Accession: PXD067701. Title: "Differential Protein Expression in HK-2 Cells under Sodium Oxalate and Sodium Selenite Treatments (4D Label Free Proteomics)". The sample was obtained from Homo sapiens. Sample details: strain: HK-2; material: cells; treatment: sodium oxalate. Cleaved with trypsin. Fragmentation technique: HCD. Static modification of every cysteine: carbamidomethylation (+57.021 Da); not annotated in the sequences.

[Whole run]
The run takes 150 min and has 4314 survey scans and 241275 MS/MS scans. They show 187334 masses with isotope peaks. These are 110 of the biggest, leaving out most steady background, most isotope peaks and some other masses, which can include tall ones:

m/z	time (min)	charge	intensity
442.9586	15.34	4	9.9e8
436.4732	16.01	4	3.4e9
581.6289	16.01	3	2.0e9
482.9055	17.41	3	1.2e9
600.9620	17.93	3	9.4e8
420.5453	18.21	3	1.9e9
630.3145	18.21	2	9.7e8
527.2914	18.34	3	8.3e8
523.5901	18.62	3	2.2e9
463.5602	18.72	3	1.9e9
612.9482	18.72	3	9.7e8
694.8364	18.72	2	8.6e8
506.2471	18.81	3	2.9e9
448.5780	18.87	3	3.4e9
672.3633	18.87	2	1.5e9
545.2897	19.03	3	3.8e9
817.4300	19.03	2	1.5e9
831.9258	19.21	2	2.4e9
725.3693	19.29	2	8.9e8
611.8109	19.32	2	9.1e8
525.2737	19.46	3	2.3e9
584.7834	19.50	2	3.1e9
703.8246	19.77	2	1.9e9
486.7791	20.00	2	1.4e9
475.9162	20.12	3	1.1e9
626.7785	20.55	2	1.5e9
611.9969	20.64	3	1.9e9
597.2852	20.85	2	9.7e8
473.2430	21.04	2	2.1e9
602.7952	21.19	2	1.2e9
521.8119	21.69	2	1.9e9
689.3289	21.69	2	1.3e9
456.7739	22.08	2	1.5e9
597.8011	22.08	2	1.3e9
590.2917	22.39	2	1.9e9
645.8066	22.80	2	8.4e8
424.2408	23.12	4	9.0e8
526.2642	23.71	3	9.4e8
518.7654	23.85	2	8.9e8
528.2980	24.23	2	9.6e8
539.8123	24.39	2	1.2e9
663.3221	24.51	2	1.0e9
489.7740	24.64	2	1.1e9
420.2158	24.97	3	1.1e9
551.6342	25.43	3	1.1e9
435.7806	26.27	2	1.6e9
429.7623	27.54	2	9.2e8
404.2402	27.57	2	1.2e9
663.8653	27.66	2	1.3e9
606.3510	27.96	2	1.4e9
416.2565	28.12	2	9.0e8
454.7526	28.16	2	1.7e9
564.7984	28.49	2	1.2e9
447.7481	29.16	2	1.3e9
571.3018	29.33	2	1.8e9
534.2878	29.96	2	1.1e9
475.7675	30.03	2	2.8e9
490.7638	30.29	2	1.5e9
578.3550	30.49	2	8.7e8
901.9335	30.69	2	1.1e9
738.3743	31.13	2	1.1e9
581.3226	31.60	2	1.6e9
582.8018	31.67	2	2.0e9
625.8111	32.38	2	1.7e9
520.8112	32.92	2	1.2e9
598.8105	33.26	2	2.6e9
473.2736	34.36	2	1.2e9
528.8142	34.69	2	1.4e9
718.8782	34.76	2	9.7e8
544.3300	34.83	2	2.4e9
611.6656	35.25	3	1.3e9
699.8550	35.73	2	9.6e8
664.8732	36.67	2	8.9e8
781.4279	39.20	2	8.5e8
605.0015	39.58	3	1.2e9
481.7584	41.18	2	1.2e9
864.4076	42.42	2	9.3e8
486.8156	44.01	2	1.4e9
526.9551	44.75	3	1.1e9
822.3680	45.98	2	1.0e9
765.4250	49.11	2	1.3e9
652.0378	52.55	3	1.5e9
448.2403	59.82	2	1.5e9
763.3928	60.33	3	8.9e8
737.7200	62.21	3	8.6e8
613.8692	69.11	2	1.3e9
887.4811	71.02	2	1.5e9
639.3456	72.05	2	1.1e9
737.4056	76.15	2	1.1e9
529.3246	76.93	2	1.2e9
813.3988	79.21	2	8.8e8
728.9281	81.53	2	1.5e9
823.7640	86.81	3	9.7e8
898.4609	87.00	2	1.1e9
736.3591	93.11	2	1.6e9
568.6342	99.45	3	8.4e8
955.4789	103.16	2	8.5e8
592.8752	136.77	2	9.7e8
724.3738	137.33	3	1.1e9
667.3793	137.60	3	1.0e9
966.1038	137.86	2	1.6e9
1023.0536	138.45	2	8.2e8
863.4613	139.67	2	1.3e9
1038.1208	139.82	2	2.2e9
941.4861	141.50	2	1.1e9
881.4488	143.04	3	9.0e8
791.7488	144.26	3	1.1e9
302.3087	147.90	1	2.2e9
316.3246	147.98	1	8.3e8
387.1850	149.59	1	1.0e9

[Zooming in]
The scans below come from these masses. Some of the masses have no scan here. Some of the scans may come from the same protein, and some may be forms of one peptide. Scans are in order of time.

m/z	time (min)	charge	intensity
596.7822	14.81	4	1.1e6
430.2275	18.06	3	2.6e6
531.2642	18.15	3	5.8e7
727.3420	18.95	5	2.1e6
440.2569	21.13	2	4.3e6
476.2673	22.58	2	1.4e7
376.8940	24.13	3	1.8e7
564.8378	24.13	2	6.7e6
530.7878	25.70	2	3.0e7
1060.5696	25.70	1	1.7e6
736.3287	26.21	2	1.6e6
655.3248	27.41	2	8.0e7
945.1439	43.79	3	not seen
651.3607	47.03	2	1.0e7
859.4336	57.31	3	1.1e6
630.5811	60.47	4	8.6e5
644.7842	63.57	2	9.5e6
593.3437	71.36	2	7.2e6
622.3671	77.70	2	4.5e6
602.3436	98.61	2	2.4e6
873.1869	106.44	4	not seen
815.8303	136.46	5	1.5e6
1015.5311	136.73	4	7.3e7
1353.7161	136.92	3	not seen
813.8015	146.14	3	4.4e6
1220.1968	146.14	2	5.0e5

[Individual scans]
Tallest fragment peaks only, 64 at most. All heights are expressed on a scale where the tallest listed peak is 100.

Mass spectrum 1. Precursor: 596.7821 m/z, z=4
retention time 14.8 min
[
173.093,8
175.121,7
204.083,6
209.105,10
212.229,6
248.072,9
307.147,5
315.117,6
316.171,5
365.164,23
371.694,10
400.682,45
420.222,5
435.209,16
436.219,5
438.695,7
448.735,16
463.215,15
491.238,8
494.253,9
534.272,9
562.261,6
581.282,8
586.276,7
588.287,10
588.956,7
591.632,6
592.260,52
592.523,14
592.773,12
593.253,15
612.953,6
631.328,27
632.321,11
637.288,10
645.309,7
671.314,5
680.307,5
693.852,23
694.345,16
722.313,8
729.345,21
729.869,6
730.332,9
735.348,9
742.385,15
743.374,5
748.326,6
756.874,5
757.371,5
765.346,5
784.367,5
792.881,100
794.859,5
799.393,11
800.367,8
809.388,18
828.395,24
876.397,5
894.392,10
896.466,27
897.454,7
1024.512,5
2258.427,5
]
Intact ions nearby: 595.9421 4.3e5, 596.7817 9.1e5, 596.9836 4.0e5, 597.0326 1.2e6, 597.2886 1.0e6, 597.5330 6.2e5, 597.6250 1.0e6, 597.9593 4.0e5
Interpretation: YNNRPWRPAEGQDAHECQR (0.99)
Source protein: Laminin subunit beta-3 (LAMB3, Q13751)
Interpreted peaks:
y1 175.121
AH internal 209.105
y5^2 365.164
y6^2 400.682
y3 463.215
b7^2 494.253
b8-NH3^2 534.272
y4 592.260
p-NH3^4 592.523
p-NH3^4 13C 592.773
y15^3 612.953
b5 645.309
b13-NH3^2 784.367
b13^2 792.881
y6 800.367
b14^2 828.395

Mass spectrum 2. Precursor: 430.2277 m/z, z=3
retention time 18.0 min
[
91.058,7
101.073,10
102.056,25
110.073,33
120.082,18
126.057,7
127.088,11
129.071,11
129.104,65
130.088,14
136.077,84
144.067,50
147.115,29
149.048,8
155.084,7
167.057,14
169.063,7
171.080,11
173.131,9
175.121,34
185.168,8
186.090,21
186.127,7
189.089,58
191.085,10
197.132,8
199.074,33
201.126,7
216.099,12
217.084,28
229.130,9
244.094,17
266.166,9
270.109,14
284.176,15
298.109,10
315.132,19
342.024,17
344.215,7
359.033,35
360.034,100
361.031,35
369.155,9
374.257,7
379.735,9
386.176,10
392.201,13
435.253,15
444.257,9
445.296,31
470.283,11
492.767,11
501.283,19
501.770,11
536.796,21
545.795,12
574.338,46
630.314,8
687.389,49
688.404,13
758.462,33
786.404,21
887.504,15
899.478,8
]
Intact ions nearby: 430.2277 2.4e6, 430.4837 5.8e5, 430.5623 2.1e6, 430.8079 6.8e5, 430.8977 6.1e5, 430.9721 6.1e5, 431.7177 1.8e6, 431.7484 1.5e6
Interpretation: DTANEALEAAKR (0.99)
Source protein: Succinate--CoA ligase [GDP-forming] subunit beta, mitochondrial (SUCLG2, Q96I99)
Interpreted peaks:
E immonium 102.056
y1 175.121
a2 189.089
b2-H2O 199.074
b2 217.084
b3-H2O 270.109
ANE internal 315.132
y6^2 344.215
y3 374.257
y7^2 379.735
y8-H2O^2 435.253
y8^2 444.257
y4 445.296
y9-NH3^2 492.767
y9^2 501.283
y10^2 536.796
y5 574.338
y7 758.462
y8 887.504

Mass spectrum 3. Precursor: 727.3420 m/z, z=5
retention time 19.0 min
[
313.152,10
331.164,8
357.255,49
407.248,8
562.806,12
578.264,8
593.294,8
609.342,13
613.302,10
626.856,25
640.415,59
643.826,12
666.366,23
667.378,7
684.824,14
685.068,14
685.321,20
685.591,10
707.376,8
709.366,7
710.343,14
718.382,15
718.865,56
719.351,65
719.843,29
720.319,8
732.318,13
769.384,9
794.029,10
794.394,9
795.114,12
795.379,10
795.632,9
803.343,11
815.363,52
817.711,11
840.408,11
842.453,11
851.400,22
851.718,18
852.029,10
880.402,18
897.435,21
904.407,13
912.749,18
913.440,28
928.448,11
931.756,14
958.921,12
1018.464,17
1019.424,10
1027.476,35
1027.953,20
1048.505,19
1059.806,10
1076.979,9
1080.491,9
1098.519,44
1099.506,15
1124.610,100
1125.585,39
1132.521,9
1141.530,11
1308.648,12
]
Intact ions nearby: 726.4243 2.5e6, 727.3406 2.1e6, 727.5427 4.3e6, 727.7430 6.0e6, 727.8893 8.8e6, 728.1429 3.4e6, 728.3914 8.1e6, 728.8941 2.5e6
Interpretation: CAPKPGASAGPSTAVQVHDVCVCQHNTAGPNCER (0.90)
Source protein: Laminin subunit beta-3 (LAMB3, Q13751)
Interpreted peaks:
y10^2 578.264
b6-H2O 593.294
y6 732.318
b8 769.384
y20^3 794.029
y7 803.343
y21^3 817.711
b9 840.408
y22^3 851.400
y23^3 880.402
b10 897.435
y8 904.407
y24^3 912.749
y25^3 931.756
y16^2 958.921
y9 1018.464
y18^2 1076.979
Looks chimeric with: SDKPNASDPSVPLK, charge 2, m/z 727.89; its peaks: b3 331.164, y3 357.255, b6 613.302, y6 640.415, b8 815.363, b11 1098.519, y11 1124.610

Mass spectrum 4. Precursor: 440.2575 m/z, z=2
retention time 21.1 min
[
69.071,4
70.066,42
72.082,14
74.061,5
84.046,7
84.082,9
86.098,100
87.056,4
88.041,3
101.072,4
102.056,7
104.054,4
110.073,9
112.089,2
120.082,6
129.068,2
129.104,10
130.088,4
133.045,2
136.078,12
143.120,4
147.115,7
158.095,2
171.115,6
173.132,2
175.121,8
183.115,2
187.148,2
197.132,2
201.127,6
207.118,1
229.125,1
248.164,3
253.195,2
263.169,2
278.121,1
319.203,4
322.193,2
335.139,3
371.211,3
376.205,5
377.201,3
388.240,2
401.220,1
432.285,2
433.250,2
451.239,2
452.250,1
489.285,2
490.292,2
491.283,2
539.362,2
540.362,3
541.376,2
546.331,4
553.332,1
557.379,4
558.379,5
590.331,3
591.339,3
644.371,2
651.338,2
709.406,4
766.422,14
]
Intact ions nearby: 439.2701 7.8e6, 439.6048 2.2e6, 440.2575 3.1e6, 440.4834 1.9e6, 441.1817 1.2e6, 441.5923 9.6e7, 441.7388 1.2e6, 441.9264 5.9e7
Interpretation: IGYNLATK (0.98)
Source protein: Succinate--CoA ligase [GDP-forming] subunit beta, mitochondrial (SUCLG2, Q96I99)
Interpreted peaks:
T immonium 74.061
K-NH3 immonium 84.082
L/I immonium 86.098
N immonium 87.056
y1-H2O 129.104
y1-NH3 130.088
Y immonium 136.078
a2 143.120
y1 147.115
b2 171.115
y2 248.164
y3 319.203
GYN internal 335.139
y4 432.285
y5 546.331
y6 709.406
y7 766.422

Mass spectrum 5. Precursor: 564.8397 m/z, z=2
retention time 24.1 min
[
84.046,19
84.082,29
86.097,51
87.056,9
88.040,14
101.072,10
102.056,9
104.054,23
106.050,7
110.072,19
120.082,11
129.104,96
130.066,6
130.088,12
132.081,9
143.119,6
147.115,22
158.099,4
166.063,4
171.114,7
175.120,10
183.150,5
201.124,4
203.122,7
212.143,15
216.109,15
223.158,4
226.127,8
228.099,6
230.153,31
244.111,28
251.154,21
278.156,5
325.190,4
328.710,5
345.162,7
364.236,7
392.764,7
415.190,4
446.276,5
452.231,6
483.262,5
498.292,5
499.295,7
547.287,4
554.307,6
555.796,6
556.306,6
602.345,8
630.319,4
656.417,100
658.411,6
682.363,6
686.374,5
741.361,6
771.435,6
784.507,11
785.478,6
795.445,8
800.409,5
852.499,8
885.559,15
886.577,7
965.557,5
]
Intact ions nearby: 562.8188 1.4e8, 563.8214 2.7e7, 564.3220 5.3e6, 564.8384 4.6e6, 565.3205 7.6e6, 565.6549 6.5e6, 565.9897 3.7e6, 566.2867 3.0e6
Interpretation: GWTKPITIGR (0.98)
Source protein: Isocitrate dehydrogenase [NADP], mitochondrial (IDH2, P48735)
Interpreted peaks:
K-NH3 immonium 84.082
L/I immonium 86.097
y1 175.120
b2 244.111
y6^2 328.710
b3 345.162
y7^2 392.764
y4 446.276
y6 656.417
y7 784.507
y8 885.559

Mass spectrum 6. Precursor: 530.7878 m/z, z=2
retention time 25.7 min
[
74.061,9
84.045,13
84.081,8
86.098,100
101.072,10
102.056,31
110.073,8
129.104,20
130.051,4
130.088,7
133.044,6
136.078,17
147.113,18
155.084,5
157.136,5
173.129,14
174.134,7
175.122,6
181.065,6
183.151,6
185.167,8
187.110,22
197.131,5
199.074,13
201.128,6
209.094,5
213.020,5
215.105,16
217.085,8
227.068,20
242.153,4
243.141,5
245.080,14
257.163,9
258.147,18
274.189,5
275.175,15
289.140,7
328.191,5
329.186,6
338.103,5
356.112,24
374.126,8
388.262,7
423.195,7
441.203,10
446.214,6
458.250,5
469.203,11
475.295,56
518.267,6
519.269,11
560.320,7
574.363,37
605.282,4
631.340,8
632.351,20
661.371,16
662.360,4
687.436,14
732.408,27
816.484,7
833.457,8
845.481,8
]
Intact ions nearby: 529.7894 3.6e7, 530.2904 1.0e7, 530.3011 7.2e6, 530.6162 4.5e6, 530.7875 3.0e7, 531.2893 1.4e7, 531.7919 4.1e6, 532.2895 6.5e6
Interpretation: EDELVSLQK (0.99)
Source protein: Tropomyosin alpha-1 chain (TPM1, P09493)
Interpreted peaks:
E-H2O immonium 84.045
K-NH3 immonium 84.081
L/I immonium 86.098
Q immonium 101.072
a1 102.056
y1-H2O 129.104
y1-NH3 130.088
y1 147.113
SL-CO internal 173.129
VS internal 187.110
SL internal 201.128
a2 217.085
b2-H2O 227.068
LQ internal 242.153
b2 245.080
y2-H2O 257.163
y2-NH3 258.147
y2 275.175
SLQ internal 329.186
b3-H2O 356.112
b3 374.126
y3 388.262
b4-H2O 469.203
y4 475.295
y5 574.363
y6 687.436
y7 816.484

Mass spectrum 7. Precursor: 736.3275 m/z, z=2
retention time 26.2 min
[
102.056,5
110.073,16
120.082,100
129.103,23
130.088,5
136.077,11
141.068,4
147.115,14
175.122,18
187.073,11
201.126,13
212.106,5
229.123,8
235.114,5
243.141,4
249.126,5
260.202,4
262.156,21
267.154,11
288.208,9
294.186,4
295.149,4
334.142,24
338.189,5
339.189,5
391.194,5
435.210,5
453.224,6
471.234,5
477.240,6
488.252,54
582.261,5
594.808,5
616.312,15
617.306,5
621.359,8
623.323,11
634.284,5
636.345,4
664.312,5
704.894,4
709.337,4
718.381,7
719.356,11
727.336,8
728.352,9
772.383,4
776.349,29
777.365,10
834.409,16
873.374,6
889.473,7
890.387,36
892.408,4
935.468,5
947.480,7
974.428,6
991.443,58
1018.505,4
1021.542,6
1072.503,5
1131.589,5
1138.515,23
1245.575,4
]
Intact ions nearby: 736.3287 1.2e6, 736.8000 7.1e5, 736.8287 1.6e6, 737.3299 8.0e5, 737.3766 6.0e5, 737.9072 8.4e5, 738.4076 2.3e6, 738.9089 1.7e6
Interpretation: ADFFTNCQPESR (0.99)
Source protein: GDNF family receptor alpha-1 (GFRA1, P56159)
Interpreted peaks:
E immonium 102.056
F immonium 120.082
y1 175.122
b2 187.073
FT internal 249.126
y2 262.156
FF-CO internal 267.154
FF internal 295.149
b3 334.142
y3 391.194
y4-NH3 471.234
y4 488.252
b5 582.261
y5 616.312
y10-H2O^2 634.284
y6 776.349
y7-NH3 873.374
y7 890.387
y8-NH3 974.428
y8 991.443
y9 1138.515

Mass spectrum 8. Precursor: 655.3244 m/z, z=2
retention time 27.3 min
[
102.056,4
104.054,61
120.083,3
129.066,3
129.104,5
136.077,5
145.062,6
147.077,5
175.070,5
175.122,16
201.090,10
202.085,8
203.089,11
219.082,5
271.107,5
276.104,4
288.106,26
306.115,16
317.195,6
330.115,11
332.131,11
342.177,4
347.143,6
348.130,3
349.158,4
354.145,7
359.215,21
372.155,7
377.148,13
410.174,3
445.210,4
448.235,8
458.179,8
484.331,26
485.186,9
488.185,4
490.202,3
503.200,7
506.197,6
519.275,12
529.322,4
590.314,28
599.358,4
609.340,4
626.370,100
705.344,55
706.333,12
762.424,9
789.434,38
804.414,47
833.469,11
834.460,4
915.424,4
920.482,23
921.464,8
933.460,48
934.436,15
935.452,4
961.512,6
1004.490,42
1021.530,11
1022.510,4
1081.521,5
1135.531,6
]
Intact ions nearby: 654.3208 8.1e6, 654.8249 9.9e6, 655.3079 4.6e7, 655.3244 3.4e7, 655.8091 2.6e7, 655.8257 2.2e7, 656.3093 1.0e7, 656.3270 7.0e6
Interpretation: SGGSTMYPGLPSR (0.99)
Source protein: Actin-related protein 2 (ACTR2, P61160)
Interpreted peaks:
M immonium 104.054
Y immonium 136.077
b2 145.062
y1 175.122
b3 202.085
b4-H2O 271.107
y3-NH3 342.177
y3 359.215
b5-H2O 372.155
b6-H2O 503.200
y5 529.322
y6-NH3 609.340
y6 626.370
y7 789.434
y8 920.482
y9-NH3 1004.490
y9 1021.530
b12 1135.531

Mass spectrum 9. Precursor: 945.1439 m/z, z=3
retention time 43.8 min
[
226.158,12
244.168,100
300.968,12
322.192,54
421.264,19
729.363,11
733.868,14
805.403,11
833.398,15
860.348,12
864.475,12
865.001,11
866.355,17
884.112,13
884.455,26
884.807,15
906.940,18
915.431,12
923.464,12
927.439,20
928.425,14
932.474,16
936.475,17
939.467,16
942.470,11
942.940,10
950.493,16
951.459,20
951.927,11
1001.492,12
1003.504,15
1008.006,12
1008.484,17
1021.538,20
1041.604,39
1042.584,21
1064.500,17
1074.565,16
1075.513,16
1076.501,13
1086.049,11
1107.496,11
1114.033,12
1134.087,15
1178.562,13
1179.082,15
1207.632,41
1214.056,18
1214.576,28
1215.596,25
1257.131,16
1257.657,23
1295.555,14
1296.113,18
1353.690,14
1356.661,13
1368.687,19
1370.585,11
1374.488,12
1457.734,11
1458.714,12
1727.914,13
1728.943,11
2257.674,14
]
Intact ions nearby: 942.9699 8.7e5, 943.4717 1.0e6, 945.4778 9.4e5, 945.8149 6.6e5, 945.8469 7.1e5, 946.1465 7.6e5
Interpretation: KEGGQYGLVAACAAGGQGHAMIVEAYPK (0.90)
Source protein: Trifunctional enzyme subunit beta, mitochondrial (HADHB, P55084)
Interpreted peaks:
y2 244.168
y14^2 729.363
b19^2 906.940
b9 932.474
p-NH3^3 939.467
y19-NH3^2 942.940
y8 950.493
y19^2 951.459
b10 1003.504
y9 1021.538
b22^2 1064.500
b11 1074.565
y22^2 1086.049
b23^2 1114.033
b24^2 1178.562
y11 1215.596
y14 1457.734

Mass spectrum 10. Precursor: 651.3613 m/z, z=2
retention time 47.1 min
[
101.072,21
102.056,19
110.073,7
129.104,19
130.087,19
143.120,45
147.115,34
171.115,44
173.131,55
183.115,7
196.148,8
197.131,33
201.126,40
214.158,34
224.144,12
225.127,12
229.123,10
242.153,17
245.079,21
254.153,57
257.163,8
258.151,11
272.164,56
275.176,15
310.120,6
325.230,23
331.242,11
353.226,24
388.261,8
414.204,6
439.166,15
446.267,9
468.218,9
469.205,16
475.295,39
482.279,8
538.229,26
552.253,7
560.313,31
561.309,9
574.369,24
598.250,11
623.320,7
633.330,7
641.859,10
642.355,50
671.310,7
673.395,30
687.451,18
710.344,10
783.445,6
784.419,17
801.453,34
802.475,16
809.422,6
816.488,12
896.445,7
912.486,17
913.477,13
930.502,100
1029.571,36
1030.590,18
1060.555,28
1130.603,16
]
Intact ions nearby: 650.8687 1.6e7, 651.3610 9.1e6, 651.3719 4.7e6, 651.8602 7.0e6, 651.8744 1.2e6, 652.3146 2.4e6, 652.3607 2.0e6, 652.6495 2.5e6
Compared with scan 6, this peptide measures about 241.15 Da heavier. Recurring here: that scan's y1, y2, y3, y4, y5, y6 and y7.
Interpretation: QLEDELVSLQK (0.99)
Source protein: Tropomyosin alpha-1 chain (TPM1, P09493)
Interpreted peaks:
a1 101.072
E immonium 102.056
y1-H2O 129.104
y1-NH3 130.087
y1 147.115
a2 214.158
b2-H2O 224.144
b2-NH3 225.127
b2 242.153
y2-H2O 257.163
y2-NH3 258.151
y2 275.176
y3 388.261
b4-H2O 468.218
b4-NH3 469.205
y4 475.295
y5 574.369
b5-NH3 598.250
p-H2O^2 642.355
y6 687.451
b6-H2O 710.344
b7-H2O 809.422
y7 816.488
b8-H2O 896.445
y9 1060.555

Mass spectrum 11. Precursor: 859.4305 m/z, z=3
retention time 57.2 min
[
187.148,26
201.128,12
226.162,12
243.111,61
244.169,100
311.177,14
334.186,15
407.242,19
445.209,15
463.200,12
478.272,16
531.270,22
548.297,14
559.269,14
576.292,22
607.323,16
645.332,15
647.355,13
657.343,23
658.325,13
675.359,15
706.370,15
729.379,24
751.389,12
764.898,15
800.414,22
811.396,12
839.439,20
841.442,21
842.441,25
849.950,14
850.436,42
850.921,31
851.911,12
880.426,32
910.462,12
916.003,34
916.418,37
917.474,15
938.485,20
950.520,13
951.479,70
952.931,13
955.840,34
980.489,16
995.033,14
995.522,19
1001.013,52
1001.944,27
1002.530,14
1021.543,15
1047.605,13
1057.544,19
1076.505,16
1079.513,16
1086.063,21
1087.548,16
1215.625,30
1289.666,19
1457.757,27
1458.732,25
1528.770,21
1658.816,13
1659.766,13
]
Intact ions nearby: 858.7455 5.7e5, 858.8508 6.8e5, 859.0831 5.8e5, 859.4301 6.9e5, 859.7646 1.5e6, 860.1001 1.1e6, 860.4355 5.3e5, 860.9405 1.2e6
Relative to scan 9, the neutral mass is about 257.14 Da lighter. Shared peaks include scan 9's y2, y9, y14, y14^2, y19^2 and y22^2.
Interpretation: GGQYGLVAACAAGGQGHAMIVEAYPK (0.90)
Source protein: Trifunctional enzyme subunit beta, mitochondrial (HADHB, P55084)
Interpreted peaks:
b3 243.111
y2 244.169
b5 463.200
y4 478.272
b6-NH3 559.269
b6 576.292
y5 607.323
a7 647.355
b7-H2O 657.343
b7-NH3 658.325
b7 675.359
y6 706.370
y14^2 729.379
y15^2 764.898
y16^2 800.414
y17^2 880.426
y8 950.520
y19^2 951.479
y20^2 1001.013
y9 1021.543
y21^2 1057.544
b23-H2O^2 1076.505
y22^2 1086.063
y11 1215.625
y14 1457.757
y15 1528.770

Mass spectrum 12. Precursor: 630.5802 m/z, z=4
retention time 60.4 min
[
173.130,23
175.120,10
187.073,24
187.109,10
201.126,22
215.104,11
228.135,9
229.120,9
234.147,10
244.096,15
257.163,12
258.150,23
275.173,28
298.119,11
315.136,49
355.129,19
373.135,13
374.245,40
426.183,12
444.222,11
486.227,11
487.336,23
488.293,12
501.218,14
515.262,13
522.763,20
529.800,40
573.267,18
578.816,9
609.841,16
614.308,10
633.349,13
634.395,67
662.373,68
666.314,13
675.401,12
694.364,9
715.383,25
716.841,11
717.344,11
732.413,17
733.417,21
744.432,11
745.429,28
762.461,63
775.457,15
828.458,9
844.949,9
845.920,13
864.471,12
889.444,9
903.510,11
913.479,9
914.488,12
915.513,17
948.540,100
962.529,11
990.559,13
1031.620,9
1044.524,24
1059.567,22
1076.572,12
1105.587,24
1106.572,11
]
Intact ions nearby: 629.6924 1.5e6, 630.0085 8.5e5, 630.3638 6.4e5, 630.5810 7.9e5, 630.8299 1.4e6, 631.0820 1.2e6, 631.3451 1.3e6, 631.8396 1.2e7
Interpretation: APTIETVVLYTGETPSEQDQGKR (0.60)
Source protein: Large ribosomal subunit protein bL32m (MRPL32, Q9BYC8), if the peptide is right
Interpreted peaks:
y1 175.120
y4 488.293
y9^2 522.763
y12^2 666.314
b7-H2O 694.364
y13^2 716.841
y13^2 13C 717.344
y15-H2O^2 845.920
y9 1044.524

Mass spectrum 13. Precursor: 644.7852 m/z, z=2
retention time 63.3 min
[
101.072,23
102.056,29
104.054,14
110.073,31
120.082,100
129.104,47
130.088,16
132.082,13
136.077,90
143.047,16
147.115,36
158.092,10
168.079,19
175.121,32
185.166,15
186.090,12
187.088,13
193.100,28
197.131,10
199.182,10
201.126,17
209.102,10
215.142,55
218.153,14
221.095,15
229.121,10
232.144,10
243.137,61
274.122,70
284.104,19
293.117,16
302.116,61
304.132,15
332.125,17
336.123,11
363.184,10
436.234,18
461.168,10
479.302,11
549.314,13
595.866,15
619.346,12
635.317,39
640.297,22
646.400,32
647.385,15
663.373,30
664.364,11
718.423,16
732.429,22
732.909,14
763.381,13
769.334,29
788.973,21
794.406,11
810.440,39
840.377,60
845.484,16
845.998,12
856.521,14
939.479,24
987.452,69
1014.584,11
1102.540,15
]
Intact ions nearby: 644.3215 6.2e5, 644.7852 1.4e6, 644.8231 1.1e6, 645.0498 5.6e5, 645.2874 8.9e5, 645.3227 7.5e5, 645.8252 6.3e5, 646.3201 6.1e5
Interpretation: DWFAENYMGR (0.99)
Source protein: Trifunctional enzyme subunit beta, mitochondrial (HADHB, P55084)
Interpreted peaks:
E immonium 102.056
M immonium 104.054
F immonium 120.082
Y immonium 136.077
y1-NH3 158.092
y1 175.121
y2 232.144
a2 274.122
b2-H2O 284.104
b2 302.116
y3 363.184
y5 640.297
y6 769.334
y7 840.377
y8 987.452

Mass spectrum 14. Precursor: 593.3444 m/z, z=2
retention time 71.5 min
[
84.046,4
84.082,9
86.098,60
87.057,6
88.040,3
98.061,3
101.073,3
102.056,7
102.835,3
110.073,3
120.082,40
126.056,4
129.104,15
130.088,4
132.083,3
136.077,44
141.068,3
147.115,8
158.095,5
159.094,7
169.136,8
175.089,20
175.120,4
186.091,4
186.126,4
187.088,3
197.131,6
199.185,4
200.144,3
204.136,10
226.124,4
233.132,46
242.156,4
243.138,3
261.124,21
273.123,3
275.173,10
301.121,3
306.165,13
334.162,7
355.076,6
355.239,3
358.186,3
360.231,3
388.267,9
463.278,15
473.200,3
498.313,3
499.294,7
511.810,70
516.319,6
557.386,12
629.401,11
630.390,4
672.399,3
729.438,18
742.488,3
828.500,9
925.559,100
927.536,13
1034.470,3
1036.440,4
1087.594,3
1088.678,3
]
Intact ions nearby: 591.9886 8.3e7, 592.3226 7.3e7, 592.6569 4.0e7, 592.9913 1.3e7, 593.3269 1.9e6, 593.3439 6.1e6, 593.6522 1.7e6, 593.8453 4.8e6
Interpretation: YPPVGDLLVGR (0.99)
Source protein: Laminin subunit beta-3 (LAMB3, Q13751)
Interpreted peaks:
L/I immonium 86.098
D immonium 88.040
Y immonium 136.077
y1-NH3 158.095
PV-CO internal 169.136
y1 175.120
PV internal 197.131
a2 233.132
b2 261.124
y9^2 463.278
y10^2 511.810
y5 557.386
y6 672.399
y7 729.438
y8 828.500
y9 925.559

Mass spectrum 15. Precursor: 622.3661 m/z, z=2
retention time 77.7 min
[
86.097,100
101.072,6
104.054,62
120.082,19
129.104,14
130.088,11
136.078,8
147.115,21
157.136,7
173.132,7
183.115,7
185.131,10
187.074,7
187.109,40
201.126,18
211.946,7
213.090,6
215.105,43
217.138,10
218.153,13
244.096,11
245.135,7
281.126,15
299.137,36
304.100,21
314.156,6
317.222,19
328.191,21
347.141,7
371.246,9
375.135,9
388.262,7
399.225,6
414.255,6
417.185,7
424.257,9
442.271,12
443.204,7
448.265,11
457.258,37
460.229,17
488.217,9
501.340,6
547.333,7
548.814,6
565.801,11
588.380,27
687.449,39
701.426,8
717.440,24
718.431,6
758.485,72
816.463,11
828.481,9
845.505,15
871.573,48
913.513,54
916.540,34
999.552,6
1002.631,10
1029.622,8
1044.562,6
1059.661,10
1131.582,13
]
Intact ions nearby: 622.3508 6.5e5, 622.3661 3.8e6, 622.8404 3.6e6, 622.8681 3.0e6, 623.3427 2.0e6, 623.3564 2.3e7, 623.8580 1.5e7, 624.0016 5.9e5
Interpretation: DVIAQGIVMAVK (0.98)
Source protein: Succinate--CoA ligase [ADP-forming] subunit beta, mitochondrial (SUCLA2, Q9P2R7)
Interpreted peaks:
L/I immonium 86.097
Q immonium 101.072
M immonium 104.054
y1-H2O 129.104
y1-NH3 130.088
y1 147.115
a2 187.109
b2 215.105
y3 317.222
b3 328.191
b4 399.225
y4 448.265
y5 547.333
y7 717.440
y8-NH3 828.481
y8 845.505
y9 916.540
y10 1029.622

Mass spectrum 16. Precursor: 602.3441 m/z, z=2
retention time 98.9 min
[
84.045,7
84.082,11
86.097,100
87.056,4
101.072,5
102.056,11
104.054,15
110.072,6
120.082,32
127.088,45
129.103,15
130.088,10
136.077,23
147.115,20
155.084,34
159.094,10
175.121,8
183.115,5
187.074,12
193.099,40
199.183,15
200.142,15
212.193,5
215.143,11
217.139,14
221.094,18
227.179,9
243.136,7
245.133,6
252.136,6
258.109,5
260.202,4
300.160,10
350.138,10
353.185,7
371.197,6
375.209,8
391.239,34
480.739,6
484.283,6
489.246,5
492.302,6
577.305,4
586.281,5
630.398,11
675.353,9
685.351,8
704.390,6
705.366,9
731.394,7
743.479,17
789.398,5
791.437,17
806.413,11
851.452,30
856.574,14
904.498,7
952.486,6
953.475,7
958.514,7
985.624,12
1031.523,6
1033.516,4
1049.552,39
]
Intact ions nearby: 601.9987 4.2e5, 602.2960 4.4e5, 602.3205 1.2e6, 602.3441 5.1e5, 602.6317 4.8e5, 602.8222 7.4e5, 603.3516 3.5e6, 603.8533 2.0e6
Interpretation: EGLLSDVVPFK (0.75)
Source protein: Trifunctional enzyme subunit beta, mitochondrial (HADHB, P55084), if the peptide is right
Interpreted peaks:
E-H2O immonium 84.045
K-NH3 immonium 84.082
L/I immonium 86.097
a1 102.056
F immonium 120.082
y1-H2O 129.103
y1-NH3 130.088
y1 147.115
b2 187.074
b3 300.160
y3 391.239
y7 791.437

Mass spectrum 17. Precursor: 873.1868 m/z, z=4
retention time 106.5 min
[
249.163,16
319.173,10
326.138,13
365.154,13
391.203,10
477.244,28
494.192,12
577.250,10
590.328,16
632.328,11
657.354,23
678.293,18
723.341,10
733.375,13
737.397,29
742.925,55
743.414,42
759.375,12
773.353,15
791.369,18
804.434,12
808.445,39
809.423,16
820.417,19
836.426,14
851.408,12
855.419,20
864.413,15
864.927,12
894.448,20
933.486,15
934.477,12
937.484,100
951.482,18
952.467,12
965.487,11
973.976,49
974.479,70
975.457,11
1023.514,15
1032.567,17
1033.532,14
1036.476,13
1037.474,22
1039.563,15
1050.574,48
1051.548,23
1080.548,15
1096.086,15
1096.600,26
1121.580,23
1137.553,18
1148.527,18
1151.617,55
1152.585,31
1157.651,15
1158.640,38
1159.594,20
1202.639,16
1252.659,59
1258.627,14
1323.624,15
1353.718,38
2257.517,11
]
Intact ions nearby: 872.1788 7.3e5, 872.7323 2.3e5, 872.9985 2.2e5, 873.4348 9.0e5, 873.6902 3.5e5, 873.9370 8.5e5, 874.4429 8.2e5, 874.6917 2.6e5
Interpretation: YLNPLQTDAAENNVCDINSVHGLFATGTIEGR (0.90)
Source protein: Nucleolar protein 10 (NOL10, Q9BSC4)
Interpreted peaks:
a2 249.163
b3 391.203
y6 632.328
y7 733.375
y8 804.434
y9-H2O 933.486
y9-NH3 934.477
y9 951.482
y18^2 973.976
y18^2 13C 974.479
y19^2 1023.514
y20^2 1080.548
y11 1121.580
y21^2 1137.553

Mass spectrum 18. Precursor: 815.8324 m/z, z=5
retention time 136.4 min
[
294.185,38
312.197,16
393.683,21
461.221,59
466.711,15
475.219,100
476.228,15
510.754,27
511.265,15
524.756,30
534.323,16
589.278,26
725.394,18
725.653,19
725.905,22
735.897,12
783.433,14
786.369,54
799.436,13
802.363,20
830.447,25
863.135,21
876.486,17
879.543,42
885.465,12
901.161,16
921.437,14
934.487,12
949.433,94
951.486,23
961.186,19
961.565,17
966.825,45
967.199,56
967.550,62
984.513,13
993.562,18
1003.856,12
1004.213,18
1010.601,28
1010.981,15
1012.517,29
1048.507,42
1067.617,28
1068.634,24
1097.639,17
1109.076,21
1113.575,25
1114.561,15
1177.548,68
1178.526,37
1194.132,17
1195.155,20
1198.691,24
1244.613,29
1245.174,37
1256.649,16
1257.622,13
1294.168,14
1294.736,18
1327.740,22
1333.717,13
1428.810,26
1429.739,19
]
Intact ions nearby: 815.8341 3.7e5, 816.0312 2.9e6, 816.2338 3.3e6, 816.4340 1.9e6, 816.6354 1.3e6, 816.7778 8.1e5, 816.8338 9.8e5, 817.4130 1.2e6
Interpretation: VM(+15.99)DRPGNYVEPTIVTGLGHDASIAHTETFAPILYVFK (0.85)
Source protein: Alpha-aminoadipic semialdehyde dehydrogenase (ALDH7A1, P49419)
Interpreted peaks:
y2 294.185
PTI internal 312.197
b7^2 393.683
b8-NH3^2 466.711
b8^2 475.219
b9^2 524.756
b10^2 589.278
y13^2 783.433
b7 786.369
y24^3 863.135
y7 879.543
a8 921.437
y26^3 934.487
b8 949.433
b9 1048.507
y9 1097.639
y20^2 1109.076
b10 1177.548
y22^2 1194.132
y10 1198.691
y24^2 1294.168
y11 1327.740
y12 1428.810

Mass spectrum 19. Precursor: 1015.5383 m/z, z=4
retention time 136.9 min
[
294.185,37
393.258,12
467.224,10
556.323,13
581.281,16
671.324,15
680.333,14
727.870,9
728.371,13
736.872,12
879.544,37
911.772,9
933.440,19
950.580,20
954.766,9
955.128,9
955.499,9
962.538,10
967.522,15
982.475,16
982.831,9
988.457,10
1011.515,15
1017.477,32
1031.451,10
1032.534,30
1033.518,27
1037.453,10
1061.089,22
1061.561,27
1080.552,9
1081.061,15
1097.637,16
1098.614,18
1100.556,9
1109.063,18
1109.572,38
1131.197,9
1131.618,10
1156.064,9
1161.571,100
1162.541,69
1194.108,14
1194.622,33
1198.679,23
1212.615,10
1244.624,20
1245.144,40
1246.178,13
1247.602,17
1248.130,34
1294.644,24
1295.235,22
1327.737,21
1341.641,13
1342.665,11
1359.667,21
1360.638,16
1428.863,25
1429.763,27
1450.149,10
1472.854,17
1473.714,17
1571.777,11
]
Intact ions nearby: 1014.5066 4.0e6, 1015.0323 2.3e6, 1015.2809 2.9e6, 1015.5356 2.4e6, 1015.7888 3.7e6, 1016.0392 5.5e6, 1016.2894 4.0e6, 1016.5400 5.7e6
Relative to scan 18, this peptide measures about 16.00 Da lighter. The peaks in common include that scan's y2, y7, y9, y10, y11, y20^2 and y22^2. Moved by the same mass, divided by the ion's charge: that scan's b8 to 933.440, b8^2 to 467.224, b10^2 to 581.281.
Interpretation: VMDRPGNYVEPTIVTGLGHDASIAHTETFAPILYVFK (0.90)
Source protein: Alpha-aminoadipic semialdehyde dehydrogenase (ALDH7A1, P49419)
Interpreted peaks:
y2 294.185
y3 393.258
b8^2 467.224
y4 556.323
b10^2 581.281
b12-H2O^2 671.324
b12^2 680.333
b13-H2O^2 727.870
b13-H2O^2 13C 728.371
b13^2 736.872
y7 879.544
b8 933.440
y8 950.580
y19^2 1080.552
y19^2 13C 1081.061
y9 1097.637
y20-NH3^2 1100.556
y20^2 1109.063
y20^2 13C 1109.572
y22^2 1194.108
y10 1198.679
y23^2 1244.624
b24^2 1247.602
y11 1327.737
b12-H2O 1341.641
b12 1359.667
b14 1571.777

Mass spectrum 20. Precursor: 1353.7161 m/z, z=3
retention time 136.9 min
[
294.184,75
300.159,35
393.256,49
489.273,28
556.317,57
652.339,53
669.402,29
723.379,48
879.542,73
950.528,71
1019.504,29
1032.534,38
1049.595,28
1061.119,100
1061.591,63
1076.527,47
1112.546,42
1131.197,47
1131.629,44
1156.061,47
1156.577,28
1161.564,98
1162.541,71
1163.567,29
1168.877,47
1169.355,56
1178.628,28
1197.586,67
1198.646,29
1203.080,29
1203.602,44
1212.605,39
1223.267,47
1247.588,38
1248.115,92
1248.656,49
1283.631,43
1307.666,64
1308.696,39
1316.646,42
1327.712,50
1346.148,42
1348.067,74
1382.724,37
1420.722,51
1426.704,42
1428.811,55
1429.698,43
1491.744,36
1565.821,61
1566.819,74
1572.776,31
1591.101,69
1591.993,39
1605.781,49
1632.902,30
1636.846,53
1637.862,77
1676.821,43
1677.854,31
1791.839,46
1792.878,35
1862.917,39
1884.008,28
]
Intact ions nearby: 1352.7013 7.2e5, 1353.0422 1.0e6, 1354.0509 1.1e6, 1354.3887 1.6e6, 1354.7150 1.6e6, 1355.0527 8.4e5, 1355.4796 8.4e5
Same neutral mass as scan 19, at another charge and at about the same time. Shared peaks include that scan's y2, y3, y4, y7 and y11.
Interpretation: VMDRPGNYVEPTIVTGLGHDASIAHTETFAPILYVFK (0.90)
Source protein: Alpha-aminoadipic semialdehyde dehydrogenase (ALDH7A1, P49419)
Interpreted peaks:
y2 294.184
b5^2 300.159
y3 393.256
y4 556.317
y5 669.402
y7 879.542
b20^2 1076.527
b10 1161.564
b23-H2O^2 1203.080
b23-NH3^2 1203.602
b25-NH3^2 1307.666
y11 1327.712
y12 1428.811
y13 1565.821
y13 13C 1566.819
y14 1636.846
y14 13C 1637.862

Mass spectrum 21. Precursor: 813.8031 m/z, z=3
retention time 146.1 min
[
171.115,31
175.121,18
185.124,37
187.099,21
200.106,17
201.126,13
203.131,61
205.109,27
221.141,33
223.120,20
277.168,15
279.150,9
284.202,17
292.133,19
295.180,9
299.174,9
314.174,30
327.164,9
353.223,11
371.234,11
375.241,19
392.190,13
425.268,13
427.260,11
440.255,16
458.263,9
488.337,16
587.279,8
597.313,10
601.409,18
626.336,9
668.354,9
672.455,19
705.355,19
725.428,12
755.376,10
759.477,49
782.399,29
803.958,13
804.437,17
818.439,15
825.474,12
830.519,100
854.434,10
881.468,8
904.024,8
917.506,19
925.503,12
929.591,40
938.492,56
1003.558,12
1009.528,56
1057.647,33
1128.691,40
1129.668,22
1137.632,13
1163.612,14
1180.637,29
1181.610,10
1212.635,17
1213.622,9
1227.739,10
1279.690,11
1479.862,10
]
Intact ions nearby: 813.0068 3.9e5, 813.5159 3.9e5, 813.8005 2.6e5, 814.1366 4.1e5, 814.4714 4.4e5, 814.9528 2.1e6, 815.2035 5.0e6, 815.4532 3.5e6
Interpretation: AVLSSPAVTEQEVAQVASAILSLR (0.99)
Source protein: Laminin subunit beta-3 (LAMB3, Q13751)
Interpreted peaks:
b2 171.115
y1 175.121
b3 284.202
VAQ internal 299.174
b4-H2O 353.223
b4 371.234
y3 375.241
b5-H2O 440.255
b5 458.263
y5 601.409
y6 672.455
b8 725.428
y7 759.477
y8 830.519
y9 929.591
y10 1057.647
y11 1128.691
b12 1212.635
y12 1227.739

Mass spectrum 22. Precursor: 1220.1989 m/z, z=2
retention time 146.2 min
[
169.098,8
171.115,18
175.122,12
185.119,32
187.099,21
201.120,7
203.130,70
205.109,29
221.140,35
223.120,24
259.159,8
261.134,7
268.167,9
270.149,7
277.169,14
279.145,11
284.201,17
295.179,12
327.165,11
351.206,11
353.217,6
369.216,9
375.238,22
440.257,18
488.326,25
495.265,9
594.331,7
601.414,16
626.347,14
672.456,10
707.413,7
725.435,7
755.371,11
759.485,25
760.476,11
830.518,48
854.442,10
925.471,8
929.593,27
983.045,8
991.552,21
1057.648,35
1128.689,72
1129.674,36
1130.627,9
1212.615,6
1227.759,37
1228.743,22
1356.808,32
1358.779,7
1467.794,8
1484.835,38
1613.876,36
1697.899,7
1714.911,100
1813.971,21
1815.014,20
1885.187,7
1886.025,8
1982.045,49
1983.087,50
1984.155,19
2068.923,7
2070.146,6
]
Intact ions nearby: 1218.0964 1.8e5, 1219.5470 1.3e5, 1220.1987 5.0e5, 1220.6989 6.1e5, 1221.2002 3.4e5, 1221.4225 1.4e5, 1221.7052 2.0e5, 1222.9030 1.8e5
Same neutral mass as scan 21, at another charge and at about the same time. The peaks in common include that scan's y5, y6, y7, y8, y9, y10, y11 and y12.
Interpretation: AVLSSPAVTEQEVAQVASAILSLR (0.99)
Source protein: Laminin subunit beta-3 (LAMB3, Q13751)
Interpreted peaks:
PA internal 169.098
b2 171.115
y1 175.122
PAV internal 268.167
b3 284.201
b4-H2O 353.217
PAVT internal 369.216
y3 375.238
b5-H2O 440.257
y4 488.326
y5 601.414
b7 626.347
y6 672.456
b8-H2O 707.413
b8 725.435
y7 759.485
y8 830.518
y9 929.593
y19-NH3^2 983.045
y19^2 991.552
y10 1057.648
y11 1128.689
b12 1212.615
y12 1227.759
y13 1356.808
y14-NH3 1467.794
y14 1484.835
y15 1613.876
y16-NH3 1697.899
y16 1714.911
y17 1813.971

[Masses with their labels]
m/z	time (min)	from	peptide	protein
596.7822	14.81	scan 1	YNNRPWRPAEGQDAHECQR	LAMB3
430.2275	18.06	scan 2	DTANEALEAAKR	SUCLG2
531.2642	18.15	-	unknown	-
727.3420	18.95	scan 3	CAPKPGASAGPSTAVQVHDVCVCQHNTAGPNCER	LAMB3
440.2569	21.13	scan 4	IGYNLATK	SUCLG2
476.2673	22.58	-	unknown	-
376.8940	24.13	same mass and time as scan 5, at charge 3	GWTKPITIGR	IDH2
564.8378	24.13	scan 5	GWTKPITIGR	IDH2
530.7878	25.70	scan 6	EDELVSLQK	TPM1
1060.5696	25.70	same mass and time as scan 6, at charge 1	EDELVSLQK	TPM1
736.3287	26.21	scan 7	ADFFTNCQPESR	GFRA1
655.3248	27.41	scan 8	SGGSTMYPGLPSR	ACTR2
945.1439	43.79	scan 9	KEGGQYGLVAACAAGGQGHAMIVEAYPK	HADHB
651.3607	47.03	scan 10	QLEDELVSLQK	TPM1
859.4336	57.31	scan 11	GGQYGLVAACAAGGQGHAMIVEAYPK	HADHB
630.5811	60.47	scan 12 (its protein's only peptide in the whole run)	APTIETVVLYTGETPSEQDQGKR (uncertain)	MRPL32, if the peptide is right (rests on one peptide)
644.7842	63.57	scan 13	DWFAENYMGR	HADHB
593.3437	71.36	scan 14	YPPVGDLLVGR	LAMB3
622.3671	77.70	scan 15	DVIAQGIVMAVK	SUCLA2
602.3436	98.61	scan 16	EGLLSDVVPFK (uncertain)	HADHB, if the peptide is right
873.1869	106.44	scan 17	YLNPLQTDAAENNVCDINSVHGLFATGTIEGR	NOL10
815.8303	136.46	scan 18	VM(+15.99)DRPGNYVEPTIVTGLGHDASIAHTETFAPILYVFK	ALDH7A1
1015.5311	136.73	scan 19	VMDRPGNYVEPTIVTGLGHDASIAHTETFAPILYVFK	ALDH7A1
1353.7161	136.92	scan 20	VMDRPGNYVEPTIVTGLGHDASIAHTETFAPILYVFK	ALDH7A1
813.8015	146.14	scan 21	AVLSSPAVTEQEVAQVASAILSLR	LAMB3
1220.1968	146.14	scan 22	AVLSSPAVTEQEVAQVASAILSLR	LAMB3

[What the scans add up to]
- Scans 1, 3, 14, 21 and 22: 4 peptides of Laminin subunit beta-3 (LAMB3, Q13751). These scans cover residues 27-37, 259-292, 297-315 and 636-659 of its 1172 residues.
- Scans 2 and 4: 2 peptides of Succinate--CoA ligase [GDP-forming] subunit beta, mitochondrial (SUCLG2, Q96I99). These scans cover residues 63-74 and 121-128 of its 432 residues.
- Scans 6 and 10: 2 peptides of Tropomyosin alpha-1 chain (TPM1, P09493). These scans cover residues 38-48 of its 284 residues.
- Scans 9, 11 and 13: 3 peptides of Trifunctional enzyme subunit beta, mitochondrial (HADHB, P55084). These scans cover residues 396-405 and 447-474 of its 474 residues. Scan 16 may belong here too.